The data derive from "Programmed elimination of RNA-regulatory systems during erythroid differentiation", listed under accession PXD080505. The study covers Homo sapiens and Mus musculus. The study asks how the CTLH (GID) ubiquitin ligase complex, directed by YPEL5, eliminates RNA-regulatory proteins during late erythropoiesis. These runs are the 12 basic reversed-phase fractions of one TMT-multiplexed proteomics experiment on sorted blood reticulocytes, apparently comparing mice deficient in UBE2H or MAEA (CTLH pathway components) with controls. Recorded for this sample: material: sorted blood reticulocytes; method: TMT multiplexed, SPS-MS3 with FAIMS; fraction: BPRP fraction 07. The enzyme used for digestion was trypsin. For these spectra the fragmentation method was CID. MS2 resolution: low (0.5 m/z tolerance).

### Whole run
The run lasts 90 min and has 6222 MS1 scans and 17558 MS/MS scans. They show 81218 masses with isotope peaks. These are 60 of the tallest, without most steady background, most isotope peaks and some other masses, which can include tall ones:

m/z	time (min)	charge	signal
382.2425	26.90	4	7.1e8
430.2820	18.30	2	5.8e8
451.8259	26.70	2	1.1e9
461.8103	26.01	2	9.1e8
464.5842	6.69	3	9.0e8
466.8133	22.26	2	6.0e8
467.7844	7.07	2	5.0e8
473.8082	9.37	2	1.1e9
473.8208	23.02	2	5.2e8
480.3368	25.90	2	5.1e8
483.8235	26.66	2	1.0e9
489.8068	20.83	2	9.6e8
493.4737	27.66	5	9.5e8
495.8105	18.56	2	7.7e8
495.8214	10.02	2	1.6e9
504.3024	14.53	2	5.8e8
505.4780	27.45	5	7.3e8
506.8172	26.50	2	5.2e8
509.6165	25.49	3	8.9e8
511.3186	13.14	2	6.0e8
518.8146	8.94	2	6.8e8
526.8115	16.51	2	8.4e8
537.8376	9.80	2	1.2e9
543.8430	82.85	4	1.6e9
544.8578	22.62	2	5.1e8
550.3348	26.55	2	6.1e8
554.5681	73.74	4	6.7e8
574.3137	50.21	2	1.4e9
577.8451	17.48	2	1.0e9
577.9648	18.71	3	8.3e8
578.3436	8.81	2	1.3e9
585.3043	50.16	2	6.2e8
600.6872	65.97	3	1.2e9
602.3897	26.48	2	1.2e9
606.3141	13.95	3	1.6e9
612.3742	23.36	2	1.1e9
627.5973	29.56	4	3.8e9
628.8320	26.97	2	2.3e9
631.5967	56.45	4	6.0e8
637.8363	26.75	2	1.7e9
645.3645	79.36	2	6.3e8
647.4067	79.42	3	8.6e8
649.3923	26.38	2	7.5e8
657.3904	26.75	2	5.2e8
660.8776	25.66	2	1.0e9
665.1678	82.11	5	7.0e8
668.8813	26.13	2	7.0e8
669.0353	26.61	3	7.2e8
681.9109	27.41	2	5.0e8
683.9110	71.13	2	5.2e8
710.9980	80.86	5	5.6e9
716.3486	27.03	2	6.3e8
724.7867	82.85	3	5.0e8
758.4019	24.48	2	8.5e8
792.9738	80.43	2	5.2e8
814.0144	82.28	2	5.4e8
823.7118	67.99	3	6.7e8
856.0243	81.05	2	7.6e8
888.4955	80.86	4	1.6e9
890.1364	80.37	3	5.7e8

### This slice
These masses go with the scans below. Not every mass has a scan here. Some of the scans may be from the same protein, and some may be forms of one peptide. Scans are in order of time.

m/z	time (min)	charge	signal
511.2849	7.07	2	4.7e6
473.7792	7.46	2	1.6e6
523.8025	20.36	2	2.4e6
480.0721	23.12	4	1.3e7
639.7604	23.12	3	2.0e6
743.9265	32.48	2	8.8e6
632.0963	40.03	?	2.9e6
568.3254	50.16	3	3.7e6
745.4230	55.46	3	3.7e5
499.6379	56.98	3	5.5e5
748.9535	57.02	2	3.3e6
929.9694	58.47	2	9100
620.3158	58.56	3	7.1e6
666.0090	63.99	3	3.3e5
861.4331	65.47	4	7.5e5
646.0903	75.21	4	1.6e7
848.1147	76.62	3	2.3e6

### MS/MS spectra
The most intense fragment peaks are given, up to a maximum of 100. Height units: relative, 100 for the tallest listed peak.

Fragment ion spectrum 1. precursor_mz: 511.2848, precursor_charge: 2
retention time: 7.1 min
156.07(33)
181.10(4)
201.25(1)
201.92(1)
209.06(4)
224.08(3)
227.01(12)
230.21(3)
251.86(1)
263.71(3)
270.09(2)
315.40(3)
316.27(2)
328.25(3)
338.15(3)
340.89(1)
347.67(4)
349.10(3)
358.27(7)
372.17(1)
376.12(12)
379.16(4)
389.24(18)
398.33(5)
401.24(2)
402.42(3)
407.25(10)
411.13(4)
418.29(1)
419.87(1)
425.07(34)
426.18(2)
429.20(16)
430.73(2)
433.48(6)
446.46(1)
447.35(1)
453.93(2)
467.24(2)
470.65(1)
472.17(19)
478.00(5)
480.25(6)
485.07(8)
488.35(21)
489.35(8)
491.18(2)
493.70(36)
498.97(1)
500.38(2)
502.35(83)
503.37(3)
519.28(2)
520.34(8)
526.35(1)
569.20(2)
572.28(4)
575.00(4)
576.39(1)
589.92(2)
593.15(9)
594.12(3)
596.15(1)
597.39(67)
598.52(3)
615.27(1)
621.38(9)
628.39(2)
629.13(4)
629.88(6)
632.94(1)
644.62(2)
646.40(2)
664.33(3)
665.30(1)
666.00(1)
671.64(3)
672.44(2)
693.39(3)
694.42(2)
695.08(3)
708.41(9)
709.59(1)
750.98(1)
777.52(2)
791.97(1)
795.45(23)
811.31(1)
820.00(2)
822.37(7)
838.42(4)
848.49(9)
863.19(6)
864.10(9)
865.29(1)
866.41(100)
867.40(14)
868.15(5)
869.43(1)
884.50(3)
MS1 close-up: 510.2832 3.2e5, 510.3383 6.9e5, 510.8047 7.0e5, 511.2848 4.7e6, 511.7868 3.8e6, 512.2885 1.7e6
Peaks accounted for: b7 at 866.41, precursor-H2O²⁺ at 502.35, b4 at 597.39, y4 at 425.07, y1 at 156.07, b6 at 795.45, b2 at 429.20, b7 M+1 at 867.40, y2 at 227.01, y4-H2O at 407.25, b7-H2O at 848.49, y6 at 593.15, b1 at 358.27, b2-H2O at 411.13, y2-H2O at 209.06, y7 at 664.33, b4 M+1 at 598.52, y6 M+1 at 594.12, y3 at 328.25, y4 M+1 at 426.18, y7 M+1 at 665.30
What it could be:
1. [TMT6plex]-QAPAPTAH | firm
From: Fatty acid synthase (Fasn, P19096)

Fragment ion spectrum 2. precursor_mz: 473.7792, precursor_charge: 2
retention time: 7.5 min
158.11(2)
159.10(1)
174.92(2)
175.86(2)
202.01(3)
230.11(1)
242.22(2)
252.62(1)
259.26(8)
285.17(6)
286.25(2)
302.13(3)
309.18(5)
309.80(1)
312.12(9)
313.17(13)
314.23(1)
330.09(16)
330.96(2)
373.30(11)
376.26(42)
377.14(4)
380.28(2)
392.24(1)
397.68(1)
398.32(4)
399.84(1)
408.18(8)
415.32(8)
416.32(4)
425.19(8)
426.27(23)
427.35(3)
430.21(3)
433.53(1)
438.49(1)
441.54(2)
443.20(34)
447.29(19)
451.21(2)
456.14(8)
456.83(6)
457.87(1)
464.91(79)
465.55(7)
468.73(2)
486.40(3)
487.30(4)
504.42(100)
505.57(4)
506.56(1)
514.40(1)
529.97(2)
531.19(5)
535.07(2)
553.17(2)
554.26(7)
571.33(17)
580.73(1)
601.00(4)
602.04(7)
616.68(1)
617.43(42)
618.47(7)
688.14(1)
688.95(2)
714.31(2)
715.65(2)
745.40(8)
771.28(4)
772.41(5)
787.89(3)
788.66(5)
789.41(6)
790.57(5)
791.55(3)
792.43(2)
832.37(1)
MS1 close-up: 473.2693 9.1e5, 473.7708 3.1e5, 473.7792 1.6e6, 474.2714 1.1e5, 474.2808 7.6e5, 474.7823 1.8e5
Peaks accounted for: y2 at 504.42, precursor-H2O²⁺ at 464.91, y1 at 376.26, y3 at 617.43, b5 at 443.20, b5-NH3 at 426.27, b6 at 571.33, b4 at 330.09, b4-NH3 at 313.17, y5²⁺ at 373.30, b4-H2O at 312.12, b5-H2O at 425.19, y5 at 745.40, b3 at 259.26, b6-NH3 at 554.26, y3 M+1 at 618.47, y2-NH3 at 487.30, y2 M+1 at 505.57, y1 M+1 at 377.14, b2 at 202.01, y2-H2O at 486.40, a4 at 302.13, b5-NH3 M+1 at 427.35
What it could be:
1. SNGAIQK[TMT6plex] | firm
From: General vesicular transport factor p115 (Uso1, Q9Z1Z0)

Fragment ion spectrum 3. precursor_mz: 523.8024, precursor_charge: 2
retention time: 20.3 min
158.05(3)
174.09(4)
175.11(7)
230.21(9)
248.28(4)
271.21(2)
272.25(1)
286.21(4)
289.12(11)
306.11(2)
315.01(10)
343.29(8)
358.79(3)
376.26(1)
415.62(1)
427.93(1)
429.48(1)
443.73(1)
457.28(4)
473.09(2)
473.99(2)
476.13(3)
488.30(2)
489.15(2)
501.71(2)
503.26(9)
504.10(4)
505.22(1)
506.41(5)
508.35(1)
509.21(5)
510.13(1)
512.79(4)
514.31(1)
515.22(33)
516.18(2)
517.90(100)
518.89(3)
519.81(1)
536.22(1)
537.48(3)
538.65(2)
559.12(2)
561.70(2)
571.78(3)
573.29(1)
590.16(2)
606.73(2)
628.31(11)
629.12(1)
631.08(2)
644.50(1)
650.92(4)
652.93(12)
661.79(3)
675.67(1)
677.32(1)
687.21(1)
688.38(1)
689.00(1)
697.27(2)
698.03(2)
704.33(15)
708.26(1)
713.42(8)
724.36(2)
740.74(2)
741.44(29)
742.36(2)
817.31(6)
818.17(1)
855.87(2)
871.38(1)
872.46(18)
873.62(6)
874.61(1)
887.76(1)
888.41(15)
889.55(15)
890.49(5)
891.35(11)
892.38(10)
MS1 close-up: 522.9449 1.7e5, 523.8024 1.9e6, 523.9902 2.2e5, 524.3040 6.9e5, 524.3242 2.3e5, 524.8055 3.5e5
Peaks accounted for: precursor-H2O²⁺ at 515.22, b5 at 741.44, b6 at 872.46, y6 at 704.33, b4 at 628.31, y2-NH3 at 289.12, b1 at 343.29, a5 at 713.42, y1 at 175.11, b6 M+1 at 873.62, b2 at 457.28, y1-NH3 at 158.05, y2 at 306.11, b5 M+1 at 742.36, b4 M+1 at 629.12
What it could be:
1. [TMT6plex]-INNGIMR | good
From: Complement decay-accelerating factor, GPI-anchored (Cd55, Q61475) (or a close relative)

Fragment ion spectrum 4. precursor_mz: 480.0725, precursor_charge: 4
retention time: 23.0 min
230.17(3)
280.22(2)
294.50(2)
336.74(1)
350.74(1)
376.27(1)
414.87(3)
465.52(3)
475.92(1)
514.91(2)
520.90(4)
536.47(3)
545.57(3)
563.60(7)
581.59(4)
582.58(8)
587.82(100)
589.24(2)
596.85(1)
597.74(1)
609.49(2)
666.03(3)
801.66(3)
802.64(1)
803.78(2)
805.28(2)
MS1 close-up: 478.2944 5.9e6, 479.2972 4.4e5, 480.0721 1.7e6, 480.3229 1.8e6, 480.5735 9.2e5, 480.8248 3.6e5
Peaks accounted for: b1 at 587.82, y7²⁺ at 666.03, y5²⁺ at 545.57, y6²⁺ at 609.49, b1²⁺ at 294.50
What it could be:
1. [TMT6plex]-K[TMT6plex]LQENLK[TMT6plex]K[TMT6plex] | good
From: (E3-independent) E2 ubiquitin-conjugating enzyme UBE2O (Ube2o, Q6ZPJ3)

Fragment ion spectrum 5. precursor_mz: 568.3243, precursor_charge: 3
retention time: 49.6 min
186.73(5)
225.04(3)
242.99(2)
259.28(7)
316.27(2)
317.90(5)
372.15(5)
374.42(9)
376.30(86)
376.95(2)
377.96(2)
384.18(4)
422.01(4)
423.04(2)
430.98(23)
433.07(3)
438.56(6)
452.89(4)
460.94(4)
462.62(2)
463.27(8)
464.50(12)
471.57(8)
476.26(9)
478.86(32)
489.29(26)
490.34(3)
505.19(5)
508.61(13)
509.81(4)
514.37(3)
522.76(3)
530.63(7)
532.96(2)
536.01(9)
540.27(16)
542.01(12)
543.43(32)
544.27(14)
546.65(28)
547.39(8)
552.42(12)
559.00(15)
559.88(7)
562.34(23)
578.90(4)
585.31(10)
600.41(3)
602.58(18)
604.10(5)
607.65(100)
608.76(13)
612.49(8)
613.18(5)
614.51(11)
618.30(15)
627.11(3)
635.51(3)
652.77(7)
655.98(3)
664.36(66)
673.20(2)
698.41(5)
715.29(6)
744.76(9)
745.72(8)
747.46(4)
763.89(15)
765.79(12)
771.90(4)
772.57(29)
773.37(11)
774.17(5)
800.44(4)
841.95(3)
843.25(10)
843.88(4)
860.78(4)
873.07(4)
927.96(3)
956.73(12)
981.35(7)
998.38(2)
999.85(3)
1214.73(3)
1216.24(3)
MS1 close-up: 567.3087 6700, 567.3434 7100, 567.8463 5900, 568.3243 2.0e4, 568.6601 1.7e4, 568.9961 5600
Peaks accounted for: b8²⁺ at 607.65, y1 at 376.30, b9²⁺ at 664.36, b7²⁺ at 543.43, b6²⁺ at 478.86, y2 at 489.29, y5²⁺ at 430.98, precursor-H2O³⁺ at 562.34, y3 at 618.30, b6 at 956.73, b3-NH3 at 585.31, y4²⁺ at 374.42, b4 at 715.29, b4-NH3 at 698.41, y4 at 747.46, y2 M+1 at 490.34, b8 at 1214.73
What it could be:
1. [TMT6plex]-EQDLQLEELK[TMT6plex] | firm
From: General vesicular transport factor p115 (Uso1, Q9Z1Z0)

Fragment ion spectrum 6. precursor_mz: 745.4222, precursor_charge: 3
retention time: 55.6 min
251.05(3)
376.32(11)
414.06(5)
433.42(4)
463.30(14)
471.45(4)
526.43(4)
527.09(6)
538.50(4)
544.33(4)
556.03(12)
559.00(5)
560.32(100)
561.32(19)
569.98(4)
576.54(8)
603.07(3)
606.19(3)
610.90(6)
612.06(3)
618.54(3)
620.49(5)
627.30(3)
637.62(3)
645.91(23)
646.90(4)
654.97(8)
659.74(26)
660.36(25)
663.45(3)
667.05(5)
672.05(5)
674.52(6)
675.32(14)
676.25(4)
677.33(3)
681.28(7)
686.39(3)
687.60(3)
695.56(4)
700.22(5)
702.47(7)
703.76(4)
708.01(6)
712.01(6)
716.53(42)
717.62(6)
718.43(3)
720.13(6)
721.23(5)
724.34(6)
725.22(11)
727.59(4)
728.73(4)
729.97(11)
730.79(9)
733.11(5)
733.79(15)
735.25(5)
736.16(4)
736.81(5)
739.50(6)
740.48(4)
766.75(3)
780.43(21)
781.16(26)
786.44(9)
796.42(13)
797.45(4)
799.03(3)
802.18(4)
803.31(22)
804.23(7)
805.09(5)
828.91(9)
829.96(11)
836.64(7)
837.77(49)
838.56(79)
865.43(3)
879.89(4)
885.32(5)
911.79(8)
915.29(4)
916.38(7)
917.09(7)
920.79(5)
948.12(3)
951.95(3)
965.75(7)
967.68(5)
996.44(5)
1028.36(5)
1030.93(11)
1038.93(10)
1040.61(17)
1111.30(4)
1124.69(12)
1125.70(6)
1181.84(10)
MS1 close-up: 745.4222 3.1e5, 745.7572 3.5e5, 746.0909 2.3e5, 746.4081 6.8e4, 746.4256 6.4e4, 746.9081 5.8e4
Peaks accounted for: y3 at 560.32, b14²⁺ at 837.77, b12²⁺ at 716.53, b11²⁺ at 659.74, y5 at 803.31, b13²⁺ at 780.43, y3 M+1 at 561.32, y2 at 463.30, y4 at 675.32, b6 at 796.42, y8²⁺ at 556.03, b9 at 1124.69, y1 at 376.32, b10 at 1181.84, y5-NH3 at 786.44, b14-H2O²⁺ at 828.91, y5 M+1 at 804.23, b9 M+1 at 1125.70, b8 at 996.44, y4 M+1 at 676.25, b6 M+1 at 797.45
What it could be:
1. [TMT6plex]-ALGPVESLQGHLQDPSK[TMT6plex] | firm
From: Lethal(2) giant larvae protein homolog 1 (Llgl1, Q80Y17)

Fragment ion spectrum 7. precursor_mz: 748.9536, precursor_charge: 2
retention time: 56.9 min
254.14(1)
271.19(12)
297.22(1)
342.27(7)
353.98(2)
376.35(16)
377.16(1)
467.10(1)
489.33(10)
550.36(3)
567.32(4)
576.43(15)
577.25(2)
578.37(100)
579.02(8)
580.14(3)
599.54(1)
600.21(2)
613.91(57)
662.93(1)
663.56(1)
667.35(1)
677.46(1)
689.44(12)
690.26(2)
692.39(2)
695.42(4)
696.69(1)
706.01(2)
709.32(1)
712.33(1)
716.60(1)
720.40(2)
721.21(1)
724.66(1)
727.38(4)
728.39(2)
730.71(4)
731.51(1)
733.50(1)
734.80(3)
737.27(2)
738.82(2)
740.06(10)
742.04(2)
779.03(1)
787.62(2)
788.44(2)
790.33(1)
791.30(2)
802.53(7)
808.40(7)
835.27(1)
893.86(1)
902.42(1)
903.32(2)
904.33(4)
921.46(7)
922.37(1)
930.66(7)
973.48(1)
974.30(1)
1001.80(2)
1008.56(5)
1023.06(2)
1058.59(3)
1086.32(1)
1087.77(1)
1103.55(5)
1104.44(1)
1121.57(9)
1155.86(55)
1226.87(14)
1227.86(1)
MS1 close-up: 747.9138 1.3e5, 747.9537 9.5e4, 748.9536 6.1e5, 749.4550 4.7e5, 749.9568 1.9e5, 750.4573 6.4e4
Peaks accounted for: y9²⁺ at 578.37, y10²⁺ at 613.91, y9 at 1155.86, y1 at 376.35, y3 at 576.43, y10 at 1226.87, y4 at 689.44, b3 at 271.19, precursor-H2O²⁺ at 740.06, y2 at 489.33, b12 at 1121.57, b10 at 921.46, y5 at 802.53, b4 at 342.27, y6 at 930.66, b9 at 808.40, b11 at 1008.56, b12-H2O at 1103.55, b7 at 567.32, b8 at 695.42, b7-NH3 at 550.36, y8 at 1058.59, y3 M+1 at 577.25, y4 M+1 at 690.26, b9-NH3 at 791.30, y10 M+1 at 1227.86, b12-H2O M+1 at 1104.44, b10 M+1 at 922.37, y1 M+1 at 377.16
What it could be:
1. NGVAPGAQILSIK[TMT6plex] | firm
From: Tripeptidyl-peptidase 2 (Tpp2, Q64514)

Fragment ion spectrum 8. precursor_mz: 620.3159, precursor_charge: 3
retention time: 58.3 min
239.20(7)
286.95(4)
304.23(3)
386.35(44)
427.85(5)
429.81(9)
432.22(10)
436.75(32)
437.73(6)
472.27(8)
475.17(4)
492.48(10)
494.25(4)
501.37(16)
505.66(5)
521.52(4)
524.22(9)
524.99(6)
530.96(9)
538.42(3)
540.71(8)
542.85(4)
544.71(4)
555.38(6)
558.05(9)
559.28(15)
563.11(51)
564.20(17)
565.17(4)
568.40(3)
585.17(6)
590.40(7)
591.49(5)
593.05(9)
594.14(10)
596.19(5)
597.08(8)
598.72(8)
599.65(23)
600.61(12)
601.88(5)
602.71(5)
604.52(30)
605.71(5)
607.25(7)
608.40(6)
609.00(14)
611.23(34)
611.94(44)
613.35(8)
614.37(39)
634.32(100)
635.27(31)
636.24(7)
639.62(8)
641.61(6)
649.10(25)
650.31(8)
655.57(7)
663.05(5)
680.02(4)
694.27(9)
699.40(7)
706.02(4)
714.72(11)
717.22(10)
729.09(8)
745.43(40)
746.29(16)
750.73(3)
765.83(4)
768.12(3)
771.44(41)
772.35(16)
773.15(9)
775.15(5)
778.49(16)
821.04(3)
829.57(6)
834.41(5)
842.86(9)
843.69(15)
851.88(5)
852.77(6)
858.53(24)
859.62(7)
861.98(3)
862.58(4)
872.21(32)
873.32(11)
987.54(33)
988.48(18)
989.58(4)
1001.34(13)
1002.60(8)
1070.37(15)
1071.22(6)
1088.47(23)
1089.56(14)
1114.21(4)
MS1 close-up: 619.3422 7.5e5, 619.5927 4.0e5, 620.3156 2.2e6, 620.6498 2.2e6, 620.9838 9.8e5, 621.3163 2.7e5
Peaks accounted for: y5 at 634.32, y4 at 563.11, y6²⁺ at 386.35, y6 at 771.44, b4 at 745.43, precursor-H2O³⁺ at 614.37, b6 at 987.54, y7²⁺ at 436.75, y5 M+1 at 635.27, b8-H2O²⁺ at 604.52, b9²⁺ at 649.10, b5 at 858.53, b7 at 1088.47, b6 M+1 at 988.48, y4 M+1 at 564.20, b4 M+1 at 746.29, y6 M+1 at 772.35, b11²⁺ at 778.49, y8²⁺ at 501.37, b3 at 559.28, b7 M+1 at 1089.56, y8 at 1001.34, b10²⁺ at 714.72, y3 at 432.22, b12²⁺ at 842.86, y11²⁺ at 694.27, y9²⁺ at 558.05, b2 at 472.27, b8²⁺ at 613.35, b5 M+1 at 859.62, b6²⁺ at 494.25, y2 at 304.23
What it could be:
1. [TMT6plex]-IESWLETHAMQER | firm
From: (E3-independent) E2 ubiquitin-conjugating enzyme UBE2O (Ube2o, Q6ZPJ3)

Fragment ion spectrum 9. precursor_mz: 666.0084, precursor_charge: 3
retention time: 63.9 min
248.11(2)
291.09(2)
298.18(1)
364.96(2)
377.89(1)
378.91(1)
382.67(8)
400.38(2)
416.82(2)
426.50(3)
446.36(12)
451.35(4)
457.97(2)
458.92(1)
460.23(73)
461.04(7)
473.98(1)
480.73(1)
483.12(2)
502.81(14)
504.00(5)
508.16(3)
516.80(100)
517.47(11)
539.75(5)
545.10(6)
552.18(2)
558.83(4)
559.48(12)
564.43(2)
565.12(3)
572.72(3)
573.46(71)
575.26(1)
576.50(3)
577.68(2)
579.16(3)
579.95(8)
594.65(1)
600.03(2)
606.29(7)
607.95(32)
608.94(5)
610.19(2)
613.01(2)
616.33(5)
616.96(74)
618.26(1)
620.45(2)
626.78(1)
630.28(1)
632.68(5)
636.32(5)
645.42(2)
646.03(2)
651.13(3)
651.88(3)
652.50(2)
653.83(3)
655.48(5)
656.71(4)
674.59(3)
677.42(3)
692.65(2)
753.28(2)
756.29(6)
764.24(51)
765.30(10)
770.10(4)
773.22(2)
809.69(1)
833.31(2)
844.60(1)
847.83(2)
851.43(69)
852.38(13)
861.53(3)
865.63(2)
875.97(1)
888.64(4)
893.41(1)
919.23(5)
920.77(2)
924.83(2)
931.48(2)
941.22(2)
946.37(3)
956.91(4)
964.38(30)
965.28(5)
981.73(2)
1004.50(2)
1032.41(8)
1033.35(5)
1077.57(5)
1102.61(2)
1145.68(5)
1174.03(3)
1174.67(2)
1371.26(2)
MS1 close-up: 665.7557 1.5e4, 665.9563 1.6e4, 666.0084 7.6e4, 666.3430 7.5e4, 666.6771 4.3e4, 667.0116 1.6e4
Peaks accounted for: b7²⁺ at 516.80, b9²⁺ at 616.96, b6²⁺ at 460.23, b8²⁺ at 573.46, y7 at 851.43, y6 at 764.24, b9-H2O²⁺ at 607.95, y8 at 964.38, y7 M+1 at 852.38, y6 M+1 at 765.30, b7 at 1032.41, b5 at 756.29, y8 M+1 at 965.28, y9 at 1077.57, b7 M+1 at 1033.35, y8-H2O at 946.37, b3 at 552.18
What it could be:
1. [TMT6plex]-HGQGFYLISPSEFER | firm
From: Lethal(2) giant larvae protein homolog 1 (Llgl1, Q80Y17)

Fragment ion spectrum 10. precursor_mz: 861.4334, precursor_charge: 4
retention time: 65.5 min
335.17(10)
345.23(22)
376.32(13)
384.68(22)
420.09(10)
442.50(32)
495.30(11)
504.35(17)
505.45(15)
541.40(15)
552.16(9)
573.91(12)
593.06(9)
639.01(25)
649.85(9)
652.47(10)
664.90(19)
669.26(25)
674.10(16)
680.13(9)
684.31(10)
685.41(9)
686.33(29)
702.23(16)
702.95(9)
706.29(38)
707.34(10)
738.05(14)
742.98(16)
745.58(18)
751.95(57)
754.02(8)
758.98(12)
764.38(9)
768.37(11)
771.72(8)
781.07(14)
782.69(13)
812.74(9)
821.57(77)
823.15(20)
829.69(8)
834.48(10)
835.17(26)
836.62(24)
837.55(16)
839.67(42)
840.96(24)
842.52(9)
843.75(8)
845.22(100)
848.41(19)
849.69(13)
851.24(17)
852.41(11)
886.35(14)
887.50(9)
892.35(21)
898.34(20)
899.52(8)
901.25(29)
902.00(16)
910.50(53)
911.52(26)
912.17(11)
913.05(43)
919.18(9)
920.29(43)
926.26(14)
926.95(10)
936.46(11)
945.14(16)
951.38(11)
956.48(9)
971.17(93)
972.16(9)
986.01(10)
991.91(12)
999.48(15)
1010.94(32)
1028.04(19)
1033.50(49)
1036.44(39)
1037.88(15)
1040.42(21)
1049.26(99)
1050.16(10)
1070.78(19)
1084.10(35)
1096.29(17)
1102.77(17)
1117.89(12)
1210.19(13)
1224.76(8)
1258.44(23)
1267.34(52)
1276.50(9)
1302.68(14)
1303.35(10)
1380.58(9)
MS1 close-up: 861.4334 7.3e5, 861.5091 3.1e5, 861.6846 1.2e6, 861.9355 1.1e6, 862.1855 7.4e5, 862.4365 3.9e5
Peaks accounted for: none
What it could be: unknown

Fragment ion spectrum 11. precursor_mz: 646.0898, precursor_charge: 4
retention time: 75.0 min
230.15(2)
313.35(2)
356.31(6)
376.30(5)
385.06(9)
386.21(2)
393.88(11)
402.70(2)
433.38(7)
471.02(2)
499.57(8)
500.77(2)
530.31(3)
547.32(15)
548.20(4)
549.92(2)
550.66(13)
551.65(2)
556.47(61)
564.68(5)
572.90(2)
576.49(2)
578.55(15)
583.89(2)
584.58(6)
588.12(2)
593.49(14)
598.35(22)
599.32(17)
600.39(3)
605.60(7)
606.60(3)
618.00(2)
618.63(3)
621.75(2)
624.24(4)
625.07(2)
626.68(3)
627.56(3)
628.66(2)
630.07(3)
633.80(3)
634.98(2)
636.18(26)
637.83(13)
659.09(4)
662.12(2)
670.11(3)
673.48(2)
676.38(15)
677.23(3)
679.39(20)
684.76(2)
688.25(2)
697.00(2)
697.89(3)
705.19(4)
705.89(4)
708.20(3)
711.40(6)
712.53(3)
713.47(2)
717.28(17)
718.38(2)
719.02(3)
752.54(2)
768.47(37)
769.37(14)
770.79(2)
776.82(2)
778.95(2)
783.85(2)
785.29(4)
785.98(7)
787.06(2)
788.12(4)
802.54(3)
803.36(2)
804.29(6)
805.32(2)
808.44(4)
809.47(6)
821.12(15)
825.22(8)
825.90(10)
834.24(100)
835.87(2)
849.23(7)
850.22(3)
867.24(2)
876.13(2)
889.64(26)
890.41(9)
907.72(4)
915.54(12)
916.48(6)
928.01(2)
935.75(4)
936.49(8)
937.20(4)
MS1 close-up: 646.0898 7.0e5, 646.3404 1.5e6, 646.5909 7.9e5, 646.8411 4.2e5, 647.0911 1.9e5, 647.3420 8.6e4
Peaks accounted for: none
What it could be: no reliable match

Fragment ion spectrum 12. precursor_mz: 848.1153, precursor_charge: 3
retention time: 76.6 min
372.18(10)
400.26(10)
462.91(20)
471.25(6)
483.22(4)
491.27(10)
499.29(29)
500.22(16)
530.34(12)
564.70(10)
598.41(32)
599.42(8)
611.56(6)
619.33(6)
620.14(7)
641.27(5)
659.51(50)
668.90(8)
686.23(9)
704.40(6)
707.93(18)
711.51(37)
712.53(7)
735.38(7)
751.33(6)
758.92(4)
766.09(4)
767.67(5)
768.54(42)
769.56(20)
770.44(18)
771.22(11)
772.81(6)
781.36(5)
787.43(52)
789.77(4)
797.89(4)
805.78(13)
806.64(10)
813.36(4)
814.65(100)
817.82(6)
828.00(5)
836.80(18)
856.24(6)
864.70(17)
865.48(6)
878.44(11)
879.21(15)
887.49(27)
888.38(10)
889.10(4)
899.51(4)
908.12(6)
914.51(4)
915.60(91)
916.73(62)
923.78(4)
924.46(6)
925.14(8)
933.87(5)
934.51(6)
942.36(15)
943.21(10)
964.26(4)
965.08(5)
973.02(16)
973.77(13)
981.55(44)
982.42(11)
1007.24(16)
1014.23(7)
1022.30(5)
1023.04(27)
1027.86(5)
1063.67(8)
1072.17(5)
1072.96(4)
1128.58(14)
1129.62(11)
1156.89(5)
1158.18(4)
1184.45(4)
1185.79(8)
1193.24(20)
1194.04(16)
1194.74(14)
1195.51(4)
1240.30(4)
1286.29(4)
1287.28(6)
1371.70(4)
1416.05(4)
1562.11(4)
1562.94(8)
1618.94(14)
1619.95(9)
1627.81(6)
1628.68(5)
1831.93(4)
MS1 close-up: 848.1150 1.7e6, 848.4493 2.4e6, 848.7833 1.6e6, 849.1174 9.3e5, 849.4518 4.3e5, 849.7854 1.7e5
Peaks accounted for: y12²⁺ at 814.65, b7 at 915.60, y5 at 787.43, y4 at 659.51, y7 at 981.55, b6 at 768.54, b5 at 711.51, b4 at 598.41, b3 at 499.29, y6²⁺ at 462.91, b6 M+1 at 769.56, b11²⁺ at 707.93, y15²⁺ at 973.02, b16²⁺ at 1007.24, b15²⁺ at 942.36, y8 at 1128.58, b13 at 1618.94, y3 at 530.34, y8 M+1 at 1129.62, b14²⁺ at 878.44, y7 M+1 at 982.42, y7²⁺ at 491.27, b2 at 400.26, y10²⁺ at 686.23, b13 M+1 at 1619.95, b4 M+1 at 599.42, b5 M+1 at 712.53, y6 at 924.46, y12 at 1627.81, y12 M+1 at 1628.68, y17²⁺ at 1072.17, y4-H2O at 641.27, b12²⁺ at 781.36, y14 at 1831.93, y11²⁺ at 766.09
What it could be:
1. [TMT6plex]-GLVVLGFPC[Carbamidomethyl]NQFGHQEN[Ammonia-loss]GK[TMT6plex] | fair
From: Glutathione peroxidase 1 (Gpx1, P11352), if the peptide is right

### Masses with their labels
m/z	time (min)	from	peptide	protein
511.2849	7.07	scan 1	[TMT6plex]-QAPAPTAH	Fasn
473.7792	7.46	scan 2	SNGAIQK[TMT6plex]	Uso1
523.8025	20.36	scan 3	[TMT6plex]-INNGIMR	Cd55 (or a close relative)
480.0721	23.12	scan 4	[TMT6plex]-K[TMT6plex]LQENLK[TMT6plex]K[TMT6plex]	Ube2o
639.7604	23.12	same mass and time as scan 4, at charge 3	[TMT6plex]-K[TMT6plex]LQENLK[TMT6plex]K[TMT6plex]	Ube2o
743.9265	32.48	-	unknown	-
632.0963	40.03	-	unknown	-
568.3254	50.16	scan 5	[TMT6plex]-EQDLQLEELK[TMT6plex]	Uso1
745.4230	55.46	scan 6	[TMT6plex]-ALGPVESLQGHLQDPSK[TMT6plex]	Llgl1
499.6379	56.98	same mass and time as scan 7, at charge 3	NGVAPGAQILSIK[TMT6plex]	Tpp2
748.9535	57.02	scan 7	NGVAPGAQILSIK[TMT6plex]	Tpp2
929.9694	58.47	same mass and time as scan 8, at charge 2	[TMT6plex]-IESWLETHAMQER	Ube2o
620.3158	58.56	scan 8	[TMT6plex]-IESWLETHAMQER	Ube2o
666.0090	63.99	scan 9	[TMT6plex]-HGQGFYLISPSEFER	Llgl1
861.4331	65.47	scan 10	unknown	-
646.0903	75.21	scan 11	unknown	-
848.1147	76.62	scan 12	[TMT6plex]-GLVVLGFPC[Carbamidomethyl]NQFGHQEN[Ammonia-loss]GK[TMT6plex] (uncertain)	Gpx1, if the peptide is right

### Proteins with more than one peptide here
- Scans 2 and 5: 2 peptides of General vesicular transport factor p115 (Uso1, Q9Z1Z0). These scans cover residues 196-202 and 661-670 of its 959 residues.
- Scans 4 and 8: 2 peptides of (E3-independent) E2 ubiquitin-conjugating enzyme UBE2O (Ube2o, Q6ZPJ3). These scans cover residues 856-863 and 1139-1151 of its 1288 residues.
- Scans 6 and 9: 2 peptides of Lethal(2) giant larvae protein homolog 1 (Llgl1, Q80Y17). These scans cover residues 193-209 and 919-933 of its 1036 residues.